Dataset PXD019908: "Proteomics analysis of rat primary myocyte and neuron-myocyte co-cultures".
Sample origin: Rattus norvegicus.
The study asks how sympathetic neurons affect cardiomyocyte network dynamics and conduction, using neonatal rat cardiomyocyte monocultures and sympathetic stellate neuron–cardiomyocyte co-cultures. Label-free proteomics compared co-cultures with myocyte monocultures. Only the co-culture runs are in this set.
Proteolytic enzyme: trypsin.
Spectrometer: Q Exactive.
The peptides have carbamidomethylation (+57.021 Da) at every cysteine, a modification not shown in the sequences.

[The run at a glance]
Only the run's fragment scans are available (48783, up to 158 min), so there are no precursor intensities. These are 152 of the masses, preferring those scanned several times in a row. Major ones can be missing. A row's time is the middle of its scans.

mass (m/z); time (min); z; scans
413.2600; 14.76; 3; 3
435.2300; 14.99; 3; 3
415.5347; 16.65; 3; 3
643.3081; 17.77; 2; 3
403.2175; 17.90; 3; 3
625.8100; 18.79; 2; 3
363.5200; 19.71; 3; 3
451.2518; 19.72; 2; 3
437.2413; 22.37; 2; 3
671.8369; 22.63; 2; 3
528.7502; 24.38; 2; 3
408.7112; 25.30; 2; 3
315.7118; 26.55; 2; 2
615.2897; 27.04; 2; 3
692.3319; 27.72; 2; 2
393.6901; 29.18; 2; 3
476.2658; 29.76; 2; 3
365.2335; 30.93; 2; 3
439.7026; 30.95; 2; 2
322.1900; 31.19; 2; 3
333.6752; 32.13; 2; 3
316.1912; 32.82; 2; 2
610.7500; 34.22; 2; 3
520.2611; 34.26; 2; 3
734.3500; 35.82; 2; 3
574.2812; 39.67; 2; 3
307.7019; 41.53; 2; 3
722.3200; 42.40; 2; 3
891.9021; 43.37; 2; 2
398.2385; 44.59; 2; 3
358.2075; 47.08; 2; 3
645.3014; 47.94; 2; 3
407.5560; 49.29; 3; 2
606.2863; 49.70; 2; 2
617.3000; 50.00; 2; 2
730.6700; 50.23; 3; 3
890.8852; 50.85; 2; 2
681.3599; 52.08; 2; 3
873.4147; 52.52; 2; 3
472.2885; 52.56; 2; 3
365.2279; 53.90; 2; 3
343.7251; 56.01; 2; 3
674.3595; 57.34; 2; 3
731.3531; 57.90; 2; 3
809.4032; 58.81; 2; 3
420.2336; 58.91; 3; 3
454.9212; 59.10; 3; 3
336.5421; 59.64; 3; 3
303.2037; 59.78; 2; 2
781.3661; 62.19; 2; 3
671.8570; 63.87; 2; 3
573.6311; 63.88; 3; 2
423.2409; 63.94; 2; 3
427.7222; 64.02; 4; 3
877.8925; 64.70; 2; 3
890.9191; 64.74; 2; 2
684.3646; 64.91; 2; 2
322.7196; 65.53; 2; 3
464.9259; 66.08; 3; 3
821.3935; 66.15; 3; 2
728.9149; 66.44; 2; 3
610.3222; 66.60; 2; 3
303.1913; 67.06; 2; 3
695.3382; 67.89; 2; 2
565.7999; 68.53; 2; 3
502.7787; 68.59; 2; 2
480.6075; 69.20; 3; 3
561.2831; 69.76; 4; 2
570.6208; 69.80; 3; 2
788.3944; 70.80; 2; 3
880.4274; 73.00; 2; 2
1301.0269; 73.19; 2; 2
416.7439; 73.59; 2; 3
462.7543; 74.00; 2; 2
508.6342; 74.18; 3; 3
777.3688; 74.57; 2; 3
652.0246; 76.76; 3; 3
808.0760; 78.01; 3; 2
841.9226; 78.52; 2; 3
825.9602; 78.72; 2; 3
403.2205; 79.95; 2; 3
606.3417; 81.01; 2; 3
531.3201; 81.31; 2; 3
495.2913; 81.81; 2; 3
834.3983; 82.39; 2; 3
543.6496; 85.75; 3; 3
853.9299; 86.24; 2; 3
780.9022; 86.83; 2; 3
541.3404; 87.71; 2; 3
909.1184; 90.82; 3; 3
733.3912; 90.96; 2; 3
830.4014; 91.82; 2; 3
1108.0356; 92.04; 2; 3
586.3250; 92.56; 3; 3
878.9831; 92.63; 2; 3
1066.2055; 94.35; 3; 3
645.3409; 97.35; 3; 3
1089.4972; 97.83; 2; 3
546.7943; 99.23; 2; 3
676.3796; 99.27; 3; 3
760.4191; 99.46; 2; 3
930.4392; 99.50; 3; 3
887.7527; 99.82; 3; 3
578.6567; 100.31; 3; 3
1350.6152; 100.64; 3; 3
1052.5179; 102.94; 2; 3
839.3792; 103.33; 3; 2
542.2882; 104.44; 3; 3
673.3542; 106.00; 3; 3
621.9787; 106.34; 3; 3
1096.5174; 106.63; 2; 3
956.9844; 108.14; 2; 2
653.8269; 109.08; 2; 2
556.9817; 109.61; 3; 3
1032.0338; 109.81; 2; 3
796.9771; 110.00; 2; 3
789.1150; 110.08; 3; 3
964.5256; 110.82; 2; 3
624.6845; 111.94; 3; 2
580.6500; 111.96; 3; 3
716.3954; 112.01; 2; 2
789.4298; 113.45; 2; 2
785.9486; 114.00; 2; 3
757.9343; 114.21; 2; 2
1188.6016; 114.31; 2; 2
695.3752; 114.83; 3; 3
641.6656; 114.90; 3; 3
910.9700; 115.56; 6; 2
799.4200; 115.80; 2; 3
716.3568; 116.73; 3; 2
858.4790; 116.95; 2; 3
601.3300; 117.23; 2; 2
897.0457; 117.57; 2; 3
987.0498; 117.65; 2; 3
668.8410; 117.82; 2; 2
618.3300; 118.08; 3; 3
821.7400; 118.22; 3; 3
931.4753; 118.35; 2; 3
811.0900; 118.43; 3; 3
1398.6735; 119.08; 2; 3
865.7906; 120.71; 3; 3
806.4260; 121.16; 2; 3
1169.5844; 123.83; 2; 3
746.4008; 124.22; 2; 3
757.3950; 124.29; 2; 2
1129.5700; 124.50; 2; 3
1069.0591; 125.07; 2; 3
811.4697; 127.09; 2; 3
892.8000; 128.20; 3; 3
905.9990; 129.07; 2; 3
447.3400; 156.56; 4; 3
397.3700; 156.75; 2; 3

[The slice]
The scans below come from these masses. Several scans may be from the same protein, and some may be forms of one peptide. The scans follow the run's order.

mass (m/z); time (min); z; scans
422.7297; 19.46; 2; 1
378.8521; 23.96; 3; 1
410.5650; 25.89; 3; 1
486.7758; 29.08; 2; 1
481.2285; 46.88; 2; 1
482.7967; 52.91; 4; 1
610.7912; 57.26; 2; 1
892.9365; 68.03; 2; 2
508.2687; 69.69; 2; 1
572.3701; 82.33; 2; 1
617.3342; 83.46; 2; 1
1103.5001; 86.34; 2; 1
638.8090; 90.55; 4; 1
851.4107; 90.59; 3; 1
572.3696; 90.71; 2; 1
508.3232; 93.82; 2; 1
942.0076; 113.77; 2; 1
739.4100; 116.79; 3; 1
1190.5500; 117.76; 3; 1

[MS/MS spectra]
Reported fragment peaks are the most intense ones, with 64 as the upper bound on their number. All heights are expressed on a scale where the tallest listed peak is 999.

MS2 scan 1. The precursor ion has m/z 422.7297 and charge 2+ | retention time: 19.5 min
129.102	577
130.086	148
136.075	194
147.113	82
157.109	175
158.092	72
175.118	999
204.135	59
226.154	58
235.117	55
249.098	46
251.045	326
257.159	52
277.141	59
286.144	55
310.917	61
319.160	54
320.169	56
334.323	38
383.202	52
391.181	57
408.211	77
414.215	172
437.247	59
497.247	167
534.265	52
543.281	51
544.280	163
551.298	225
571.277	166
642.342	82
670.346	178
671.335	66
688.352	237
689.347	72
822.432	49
Fragment assignments:
y(1)	175.118
y(5)	551.298
y(6)	688.352
b(5)	571.277
b(5)++	286.144
b(6)	670.346
y(1)-H2O	157.109
y(1)-NH3	158.092
y(2)-NH3	257.159
y(5)-NH3	534.265
y(6)-NH3	671.335
b(2)-NH3	277.141
a(5)	543.281
p-NH3++	414.215
imm Y	136.075
Rank 1: RHGYGVR, 0.90
Protein: Junctophilin-2 (Jph2, Q2PS20) (or a close relative)

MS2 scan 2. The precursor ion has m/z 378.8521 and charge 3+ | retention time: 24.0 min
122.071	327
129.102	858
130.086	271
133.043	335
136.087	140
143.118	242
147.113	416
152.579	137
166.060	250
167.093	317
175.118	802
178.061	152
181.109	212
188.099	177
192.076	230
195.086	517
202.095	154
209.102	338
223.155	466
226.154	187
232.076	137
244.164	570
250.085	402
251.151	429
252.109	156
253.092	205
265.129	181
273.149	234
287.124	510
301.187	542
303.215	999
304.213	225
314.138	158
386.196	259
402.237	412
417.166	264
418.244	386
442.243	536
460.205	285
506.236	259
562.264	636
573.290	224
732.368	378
Fragment assignments:
y(1)	147.113
y(2)	244.164
y(3)	301.187
y(4)	402.237
y(5)	562.264
y(7)	732.368
b(2)	209.102
b(4)++	202.095
b(5)	460.205
b(6)	573.290
y(1)-H2O	129.102
y(1)-NH3	130.086
y(2)-H2O	226.154
a(2)	181.109
internal-GHG	252.109
imm C(cam)	133.043
Rank 1: AHGHGLCTGPK, 0.95
Protein: Junctophilin-2 (Jph2, Q2PS20)

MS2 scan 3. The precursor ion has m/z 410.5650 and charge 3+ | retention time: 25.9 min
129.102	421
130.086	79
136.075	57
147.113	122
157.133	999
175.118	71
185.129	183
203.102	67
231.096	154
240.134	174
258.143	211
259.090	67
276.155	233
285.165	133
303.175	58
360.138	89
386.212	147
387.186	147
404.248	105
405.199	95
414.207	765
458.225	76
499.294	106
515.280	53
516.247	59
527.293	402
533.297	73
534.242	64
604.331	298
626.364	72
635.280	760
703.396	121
Fragment assignments:
y(1)	147.113
y(2)	276.155
y(3)	404.248
y(4)	533.297
y(5)	604.331
y(6)	703.396
b(2)	285.165
b(3)	414.207
b(4)	527.293
b(5)	626.364
y(1)-H2O	129.102
y(1)-NH3	130.086
y(2)-H2O	258.143
y(4)-H2O	515.280
a(3)	386.212
a(4)	499.294
internal-EKE	387.186
internal-AEKE	458.225
Rank 1: RQEIVAEKEK, 0.99
Protein: Coronin (Coro1c, A6J220)

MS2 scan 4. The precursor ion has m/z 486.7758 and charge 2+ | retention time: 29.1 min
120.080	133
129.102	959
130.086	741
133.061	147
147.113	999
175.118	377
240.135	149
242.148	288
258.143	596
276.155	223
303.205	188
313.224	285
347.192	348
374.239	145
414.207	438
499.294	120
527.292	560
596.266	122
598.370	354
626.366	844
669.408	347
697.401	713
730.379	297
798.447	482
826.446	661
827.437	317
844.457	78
Relative to scan 3, this peptide measures about 257.14 Da lighter. Recurring here: that scan's b(3), b(4), b(5), y(1) and y(2). Shifted by that mass: scan 3's y(5) to 347.192 (y(3) here).
Fragment assignments:
y(1)	147.113
y(2)	276.155
y(3)	347.192
b(3)	414.207
b(4)	527.292
b(5)	626.366
b(6)	697.401
b(7)	826.446
y(1)-H2O	129.102
y(1)-NH3	130.086
y(2)-H2O	258.143
y(7)-H2O	798.447
a(5)	598.370
a(6)	669.408
Rank 1: RQEIVAEK, 0.99
Protein: Coronin (Coro1c, A6J220)

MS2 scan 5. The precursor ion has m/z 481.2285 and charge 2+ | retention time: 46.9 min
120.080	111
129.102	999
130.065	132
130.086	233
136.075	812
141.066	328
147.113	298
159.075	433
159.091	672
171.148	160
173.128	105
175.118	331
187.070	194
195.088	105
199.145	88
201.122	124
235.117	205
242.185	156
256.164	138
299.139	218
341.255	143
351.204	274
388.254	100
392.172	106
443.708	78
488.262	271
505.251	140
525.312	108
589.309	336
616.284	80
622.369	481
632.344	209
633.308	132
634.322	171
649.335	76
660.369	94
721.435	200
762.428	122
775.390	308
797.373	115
Fragment assignments:
y(1)	147.113
y(3)	351.204
y(4)	488.262
y(5)	589.309
y(6)	775.390
b(2)	187.070
y(1)-H2O	129.102
y(1)-NH3	130.086
a(2)	159.075
imm F	120.080
imm W	159.091
Rank 1: GEWTHGFK, 0.99
Protein: Junctophilin-2 (Jph2, Q2PS20)

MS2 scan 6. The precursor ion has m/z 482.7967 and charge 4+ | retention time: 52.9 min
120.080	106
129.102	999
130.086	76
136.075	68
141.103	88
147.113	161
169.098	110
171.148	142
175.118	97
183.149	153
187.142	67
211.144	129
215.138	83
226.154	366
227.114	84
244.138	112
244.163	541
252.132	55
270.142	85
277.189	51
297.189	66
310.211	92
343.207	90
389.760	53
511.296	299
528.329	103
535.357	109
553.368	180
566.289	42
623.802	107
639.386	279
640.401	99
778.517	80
Fragment assignments:
y(1)	147.113
y(2)	244.163
y(5)	553.368
y(5)++	277.189
y(7)	778.517
y(7)++	389.760
b(2)	244.138
b(3)	343.207
b(5)	511.296
b(6)	639.386
y(1)-H2O	129.102
y(1)-NH3	130.086
y(2)-H2O	226.154
b(2)-NH3	227.114
internal-PAT-H2O	252.132
internal-PAT	270.142
internal-PAK	297.189
internal-PIV	310.211
internal-PKPIV	535.357
Rank 1: SRVPAKPATLEPKPIVPK, 0.90
Protein: Junctophilin-2 (Jph2, Q2PS20)

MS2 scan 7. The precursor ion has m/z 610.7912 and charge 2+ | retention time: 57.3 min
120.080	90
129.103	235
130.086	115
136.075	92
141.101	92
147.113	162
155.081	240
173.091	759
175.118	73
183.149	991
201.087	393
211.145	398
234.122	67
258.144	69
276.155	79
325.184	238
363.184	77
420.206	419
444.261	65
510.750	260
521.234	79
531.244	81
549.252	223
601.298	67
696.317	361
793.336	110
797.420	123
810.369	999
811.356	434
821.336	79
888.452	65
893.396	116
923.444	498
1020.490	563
Fragment assignments:
y(1)	147.113
y(2)	276.155
y(3)	363.184
y(4)	420.206
y(5)	549.252
y(6)	696.317
y(7)	810.369
y(8)	923.444
y(9)	1020.490
y(9)++	510.750
b(2)	201.087
y(1)-H2O	129.103
y(1)-NH3	130.086
y(2)-H2O	258.144
y(5)-H2O	531.244
y(7)-NH3	793.336
a(2)	173.091
internal-PL-CO	183.149
internal-PL	211.145
internal-PLN	325.184
internal-PLNFE	601.298
imm F	120.080
Rank 1: AEPLNFEGSEK, 0.99
Protein: Beta-hexosaminidase subunit beta (Hexb, Q6AXR4)

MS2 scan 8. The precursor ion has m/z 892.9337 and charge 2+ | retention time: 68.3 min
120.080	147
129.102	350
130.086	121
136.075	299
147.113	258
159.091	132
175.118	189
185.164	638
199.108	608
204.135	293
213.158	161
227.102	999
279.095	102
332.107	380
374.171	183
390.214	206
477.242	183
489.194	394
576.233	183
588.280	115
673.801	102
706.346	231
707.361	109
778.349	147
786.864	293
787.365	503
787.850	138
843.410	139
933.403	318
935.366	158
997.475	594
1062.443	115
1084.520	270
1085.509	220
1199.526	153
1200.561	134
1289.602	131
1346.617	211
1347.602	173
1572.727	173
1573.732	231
Fragment assignments:
y(1)	147.113
y(2)	204.135
y(3)	390.214
y(4)	477.242
y(6)	706.346
y(7)	843.410
y(9)	997.475
y(10)	1084.520
y(11)	1199.526
y(12)	1346.617
y(12)++	673.801
y(14)	1572.727
y(14)++	786.864
b(2)	213.158
y(1)-H2O	129.102
y(1)-NH3	130.086
y(5)-NH3	588.280
y(14)-NH3++	778.349
a(2)	185.164
internal-PE-CO	199.108
internal-PE	227.102
internal-PEF	374.171
internal-PEFD	489.194
internal-PEFDS	576.233
imm F	120.080
imm W	159.091
y(14)++ iso1	787.365
y(14) iso1	1573.732
Rank 1: VIPEFDSPGHTQSWGK, 0.99
Protein: Beta-hexosaminidase subunit beta (Hexb, Q6AXR4)

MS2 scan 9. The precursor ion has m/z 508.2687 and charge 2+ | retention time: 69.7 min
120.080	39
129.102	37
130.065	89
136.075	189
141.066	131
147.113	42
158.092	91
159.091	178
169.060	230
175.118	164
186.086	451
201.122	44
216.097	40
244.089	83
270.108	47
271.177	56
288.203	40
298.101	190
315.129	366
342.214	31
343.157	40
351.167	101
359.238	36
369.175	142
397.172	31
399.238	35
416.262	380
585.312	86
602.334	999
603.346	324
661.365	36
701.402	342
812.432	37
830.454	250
Fragment assignments:
y(1)	175.118
y(2)	288.203
y(3)	359.238
y(4)	416.262
y(5)	602.334
y(6)	701.402
y(7)	830.454
b(2)	186.086
b(3)	315.129
y(2)-NH3	271.177
y(3)-NH3	342.214
y(4)-NH3	399.238
y(5)-NH3	585.312
y(7)-H2O	812.432
b(2)-NH3	169.060
b(3)-NH3	298.101
b(4)-NH3	397.172
a(2)	158.092
internal-NEV	343.157
imm W	159.091
Rank 1: ANEVWGALR, 0.99
Protein: Beta-hexosaminidase subunit beta (Hexb, Q6AXR4)

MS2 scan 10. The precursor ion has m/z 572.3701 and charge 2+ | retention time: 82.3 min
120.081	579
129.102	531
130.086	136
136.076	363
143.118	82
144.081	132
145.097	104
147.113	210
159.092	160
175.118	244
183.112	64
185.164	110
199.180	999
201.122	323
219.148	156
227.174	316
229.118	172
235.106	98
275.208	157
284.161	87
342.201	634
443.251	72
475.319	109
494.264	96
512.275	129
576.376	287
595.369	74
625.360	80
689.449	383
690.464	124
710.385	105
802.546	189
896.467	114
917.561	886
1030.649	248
Fragment assignments:
y(1)	147.113
y(2)	275.208
y(4)	475.319
y(5)	576.376
y(6)	689.449
y(7)	802.546
y(8)	917.561
y(9)	1030.649
b(2)	227.174
b(3)	342.201
y(1)-H2O	129.102
y(1)-NH3	130.086
a(2)	199.180
internal-SL-H2O	183.112
internal-SL	201.122
internal-LD	229.118
internal-DIIT	443.251
Rank 1: ILDIITSLKK, 0.99
Protein: Beta-hexosaminidase subunit beta (Hexb, Q6AXR4)

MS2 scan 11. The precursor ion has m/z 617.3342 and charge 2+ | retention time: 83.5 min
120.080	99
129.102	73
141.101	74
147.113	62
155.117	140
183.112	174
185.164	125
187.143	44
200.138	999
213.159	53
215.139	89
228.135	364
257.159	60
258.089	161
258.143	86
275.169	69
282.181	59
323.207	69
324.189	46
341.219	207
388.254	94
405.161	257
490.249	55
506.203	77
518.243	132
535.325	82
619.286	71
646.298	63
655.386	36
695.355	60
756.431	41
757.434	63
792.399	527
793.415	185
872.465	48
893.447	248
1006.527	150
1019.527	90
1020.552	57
Fragment assignments:
y(1)	147.113
y(2)	275.169
y(3)	388.254
y(4)	535.325
y(5)	695.355
y(6)	792.399
y(7)	893.447
y(8)	1006.527
b(2)	228.135
b(3)	341.219
y(1)-H2O	129.102
y(2)-H2O	257.159
y(2)-NH3	258.143
b(3)-H2O	323.207
b(3)-NH3	324.189
a(2)	200.138
internal-LT-CO	187.143
internal-LT	215.139
internal-PC	258.089
internal-PCF	405.161
internal-TPCF	506.203
internal-PCFI	518.243
internal-PCFIQ	646.298
imm F	120.080
Rank 1: NLLTPCFIQK, 0.99
Protein: Beta-hexosaminidase subunit beta (Hexb, Q6AXR4)

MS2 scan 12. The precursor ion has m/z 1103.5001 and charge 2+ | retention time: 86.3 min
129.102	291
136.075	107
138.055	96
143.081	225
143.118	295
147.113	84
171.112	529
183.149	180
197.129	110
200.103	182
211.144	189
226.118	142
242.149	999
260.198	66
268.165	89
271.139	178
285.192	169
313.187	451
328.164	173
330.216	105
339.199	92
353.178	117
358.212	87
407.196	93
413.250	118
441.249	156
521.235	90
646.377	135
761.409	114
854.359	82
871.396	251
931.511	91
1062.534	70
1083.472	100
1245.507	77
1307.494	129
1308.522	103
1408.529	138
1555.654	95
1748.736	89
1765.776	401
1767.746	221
Fragment assignments:
y(3)	407.196
y(4)	521.235
y(10)	1307.494
y(11)	1408.529
y(14)	1765.776
b(2)	171.112
b(3)	242.149
b(4)	313.187
b(5)	441.249
y(14)-NH3	1748.736
a(2)	143.118
a(4)	285.192
a(5)	413.250
internal-AA	143.081
internal-PL-CO	183.149
internal-AQ	200.103
internal-PL	211.144
internal-QP	226.118
internal-AAQ	271.139
internal-QPL	339.199
internal-PLF	358.212
imm Y	136.075
Rank 1: GIAAQPLFTGYCNYENKME, 0.90
Protein: Beta-hexosaminidase subunit beta (Hexb, Q6AXR4)

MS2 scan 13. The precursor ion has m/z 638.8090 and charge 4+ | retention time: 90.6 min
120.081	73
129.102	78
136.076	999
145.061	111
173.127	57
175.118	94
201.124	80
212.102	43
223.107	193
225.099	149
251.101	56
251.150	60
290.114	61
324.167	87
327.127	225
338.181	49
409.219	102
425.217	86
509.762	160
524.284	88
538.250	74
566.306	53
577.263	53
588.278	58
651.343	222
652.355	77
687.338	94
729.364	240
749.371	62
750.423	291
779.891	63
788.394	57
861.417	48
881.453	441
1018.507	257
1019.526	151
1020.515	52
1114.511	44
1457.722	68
Fragment assignments:
y(1)	175.118
y(3)	409.219
y(5)	651.343
y(6)	750.423
y(7)	881.453
y(8)	1018.507
y(8)++	509.762
y(9)++	566.306
y(12)	1457.722
y(12)++	729.364
y(13)++	779.891
y(14)++	861.417
b(2)	145.061
b(3)-H2O	290.114
b(6)-H2O	577.263
internal-SL-CO	173.127
internal-SL	201.124
internal-PN	212.102
internal-SY-CO	223.107
internal-SH	225.099
internal-SY	251.101
internal-IH	251.150
internal-SHV	324.167
internal-PND	327.127
internal-LSH	338.181
internal-SLSH	425.217
imm Y	136.076
Rank 1: GSYSLSHVYTPNDIHMVLEYAR, 0.99
Protein: Beta-hexosaminidase subunit beta (Hexb, Q6AXR4)

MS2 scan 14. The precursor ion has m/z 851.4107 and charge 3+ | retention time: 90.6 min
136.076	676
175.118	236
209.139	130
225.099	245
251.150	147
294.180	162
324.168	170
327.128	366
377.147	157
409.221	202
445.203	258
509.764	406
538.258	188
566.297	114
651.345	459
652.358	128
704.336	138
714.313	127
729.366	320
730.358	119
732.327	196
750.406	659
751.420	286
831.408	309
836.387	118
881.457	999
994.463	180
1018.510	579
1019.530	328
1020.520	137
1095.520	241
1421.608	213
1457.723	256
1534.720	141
The same neutral mass as scan 13, in a different charge state and at about the same time. Recurring here: scan 13's y(5), y(6), y(7), y(8), y(8)++, y(9)++, y(12) and y(12)++.
Fragment assignments:
y(1)	175.118
y(3)	409.221
y(4)	538.258
y(5)	651.345
y(6)	750.406
y(7)	881.457
y(8)	1018.510
y(8)++	509.764
y(9)++	566.297
y(12)	1457.723
y(12)++	729.366
b(7)	732.327
b(8)	831.408
b(9)	994.463
b(10)	1095.520
b(13)	1421.608
b(14)	1534.720
b(15)++	836.387
b(4)-H2O	377.147
b(7)-H2O	714.313
a(7)	704.336
internal-SH	225.099
internal-IH	251.150
internal-SHV	324.168
internal-PND	327.128
imm Y	136.076
Rank 1: GSYSLSHVYTPNDIHMVLEYAR, 0.99
Protein: Beta-hexosaminidase subunit beta (Hexb, Q6AXR4)

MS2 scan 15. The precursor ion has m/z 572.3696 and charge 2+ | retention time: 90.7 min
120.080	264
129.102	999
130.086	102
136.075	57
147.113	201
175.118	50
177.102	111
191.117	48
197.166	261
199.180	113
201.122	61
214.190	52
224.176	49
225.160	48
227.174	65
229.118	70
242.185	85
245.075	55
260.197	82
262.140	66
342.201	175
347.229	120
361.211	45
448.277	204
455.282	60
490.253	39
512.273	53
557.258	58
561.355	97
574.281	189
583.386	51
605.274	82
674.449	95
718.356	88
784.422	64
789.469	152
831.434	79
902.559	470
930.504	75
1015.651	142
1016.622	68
Fragment assignments:
y(1)	147.113
y(2)	260.197
y(3)	347.229
y(4)	448.277
y(5)	561.355
y(6)	674.449
y(7)	789.469
y(8)	902.559
y(9)	1015.651
b(2)	242.185
b(5)	583.386
y(1)-H2O	129.102
y(1)-NH3	130.086
b(2)-H2O	224.176
b(2)-NH3	225.160
a(2)	214.190
internal-ILD	342.201
Rank 1: KILDIITSLK, 0.99
Protein: Beta-hexosaminidase subunit beta (Hexb, Q6AXR4)

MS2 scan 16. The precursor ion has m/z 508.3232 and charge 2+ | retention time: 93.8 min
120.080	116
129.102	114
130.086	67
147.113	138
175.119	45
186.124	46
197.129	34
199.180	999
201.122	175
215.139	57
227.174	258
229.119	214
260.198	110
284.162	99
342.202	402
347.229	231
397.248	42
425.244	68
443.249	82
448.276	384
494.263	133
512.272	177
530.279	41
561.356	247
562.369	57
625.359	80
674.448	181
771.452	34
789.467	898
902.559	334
Compared with scan 15, this peptide measures about 128.09 Da lighter. Recurring here: scan 15's y(1), y(2), y(3), y(4), y(5), y(6), y(7) and y(8).
Fragment assignments:
y(1)	147.113
y(2)	260.198
y(3)	347.229
y(4)	448.276
y(5)	561.356
y(6)	674.448
y(7)	789.467
y(8)	902.559
b(2)	227.174
b(3)	342.202
y(1)-H2O	129.102
y(1)-NH3	130.086
y(7)-H2O	771.452
a(2)	199.180
internal-IT-H2O	197.129
internal-SL	201.122
internal-IT	215.139
internal-LD	229.119
internal-DIIT	443.249
Rank 1: ILDIITSLK, 0.99
Protein: Beta-hexosaminidase subunit beta (Hexb, Q6AXR4)

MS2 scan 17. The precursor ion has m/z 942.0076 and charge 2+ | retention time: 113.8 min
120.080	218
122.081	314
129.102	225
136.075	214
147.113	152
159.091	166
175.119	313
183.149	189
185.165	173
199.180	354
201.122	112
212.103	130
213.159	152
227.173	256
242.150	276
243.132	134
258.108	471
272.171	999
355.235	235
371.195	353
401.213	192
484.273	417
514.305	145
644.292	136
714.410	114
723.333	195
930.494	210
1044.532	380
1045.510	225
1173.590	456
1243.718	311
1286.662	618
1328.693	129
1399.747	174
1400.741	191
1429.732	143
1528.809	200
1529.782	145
Fragment assignments:
y(1)	175.119
y(2)	272.171
y(3)	401.213
y(4)	514.305
y(6)	714.410
y(8)	930.494
y(9)	1044.532
y(10)	1173.590
y(11)	1286.662
y(12)	1399.747
y(13)	1528.809
b(2)	227.173
b(3)	355.235
b(4)	484.273
a(2)	199.180
internal-SL	201.122
internal-LQ	242.150
internal-EI	243.132
internal-QE	258.108
internal-LQE	371.195
y(12) iso1	1400.741
Rank 1: LLQEILENSESLLEPR, 0.99
Protein: Junctophilin-2 (Jph2, Q2PS20)

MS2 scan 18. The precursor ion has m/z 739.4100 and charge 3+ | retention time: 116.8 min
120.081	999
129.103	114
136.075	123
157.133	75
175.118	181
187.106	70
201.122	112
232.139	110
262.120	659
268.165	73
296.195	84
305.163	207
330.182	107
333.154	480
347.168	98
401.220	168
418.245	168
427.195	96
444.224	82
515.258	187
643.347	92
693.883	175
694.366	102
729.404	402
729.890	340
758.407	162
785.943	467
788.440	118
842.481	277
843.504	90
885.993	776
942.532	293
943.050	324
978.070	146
Fragment assignments:
y(1)	175.118
y(12)++	643.347
y(13)++	693.883
y(14)++	729.404
y(15)++	785.943
y(16)++	842.481
y(17)++	885.993
y(18)++	942.532
y(19)++	978.070
b(3)	262.120
b(4)	333.154
b(6)-H2O	515.258
a(4)	305.163
internal-LS	201.122
internal-PGL	268.165
imm F	120.081
Rank 1: GGFALSLLATAEAARPPGLFTR, 0.90
Protein: Junctophilin-2 (Jph2, Q2PS20)

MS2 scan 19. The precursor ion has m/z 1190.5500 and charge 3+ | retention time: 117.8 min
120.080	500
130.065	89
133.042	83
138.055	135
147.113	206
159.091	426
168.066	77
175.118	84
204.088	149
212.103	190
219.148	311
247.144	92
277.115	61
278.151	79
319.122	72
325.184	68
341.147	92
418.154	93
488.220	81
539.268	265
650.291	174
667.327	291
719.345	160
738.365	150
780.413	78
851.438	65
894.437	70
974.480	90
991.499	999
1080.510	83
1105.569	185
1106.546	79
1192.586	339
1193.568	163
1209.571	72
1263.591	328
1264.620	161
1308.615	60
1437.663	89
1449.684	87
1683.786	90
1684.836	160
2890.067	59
Fragment assignments:
y(1)	147.113
y(2)	278.151
y(4)	539.268
y(5)	667.327
y(6)	780.413
y(7)	894.437
y(8)	991.499
y(10)	1192.586
y(11)	1263.591
y(12)	1449.684
b(2)	247.144
b(15)	1683.786
y(5)-NH3	650.291
y(8)-NH3	974.480
b(12)-H2O	1308.615
b(13)-H2O	1437.663
b(13)-H2O++	719.345
a(2)	219.148
internal-NP	212.103
internal-EF	277.115
internal-PNI	325.184
internal-PDQ	341.147
internal-CWA	418.154
imm F	120.080
imm C(cam)	133.042
imm W	159.091
Rank 1: VFPDQFIHLGGDEVEFECWASNPNIQNFMK at M+1, 0.90
Protein: Beta-hexosaminidase subunit beta (Hexb, Q6AXR4)

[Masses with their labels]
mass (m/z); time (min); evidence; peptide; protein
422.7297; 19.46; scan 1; RHGYGVR; Jph2 (or a close relative)
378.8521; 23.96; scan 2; AHGHGLCTGPK; Jph2
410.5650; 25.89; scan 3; RQEIVAEKEK; Coro1c
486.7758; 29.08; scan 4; RQEIVAEK; Coro1c
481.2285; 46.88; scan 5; GEWTHGFK; Jph2
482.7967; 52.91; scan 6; SRVPAKPATLEPKPIVPK; Jph2
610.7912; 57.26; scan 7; AEPLNFEGSEK; Hexb
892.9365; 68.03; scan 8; VIPEFDSPGHTQSWGK; Hexb
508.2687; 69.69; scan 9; ANEVWGALR; Hexb
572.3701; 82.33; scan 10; ILDIITSLKK; Hexb
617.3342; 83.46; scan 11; NLLTPCFIQK; Hexb
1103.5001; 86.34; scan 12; GIAAQPLFTGYCNYENKME; Hexb
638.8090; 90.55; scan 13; GSYSLSHVYTPNDIHMVLEYAR; Hexb
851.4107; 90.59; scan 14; GSYSLSHVYTPNDIHMVLEYAR; Hexb
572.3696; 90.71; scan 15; KILDIITSLK; Hexb
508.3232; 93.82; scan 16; ILDIITSLK; Hexb
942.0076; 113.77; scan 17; LLQEILENSESLLEPR; Jph2
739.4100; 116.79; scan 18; GGFALSLLATAEAARPPGLFTR; Jph2
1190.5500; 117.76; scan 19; VFPDQFIHLGGDEVEFECWASNPNIQNFMK at M+1; Hexb

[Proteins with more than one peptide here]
- Scans 1, 2, 5, 6, 17 and 18: 6 peptides of Junctophilin-2 (Jph2, Q2PS20). These scans cover residues 23-33, 84-91, 138-144, 195-216, 432-447 and 609-626 of its 692 residues. 1 of the peptides could also come from a close relative.
- Scans 3 and 4: 2 peptides of Coronin (Coro1c, A6J220). These scans cover residues 205-214 of its 474 residues.
- Scans 7, 8, 9, 10, 11, 12, 13, 14, 15, 16 and 19: 10 peptides of Beta-hexosaminidase subunit beta (Hexb, Q6AXR4). These scans cover residues 140-148, 236-257, 263-278, 282-291, 321-350, 368-378, 444-454 and 518-536 of its 537 residues.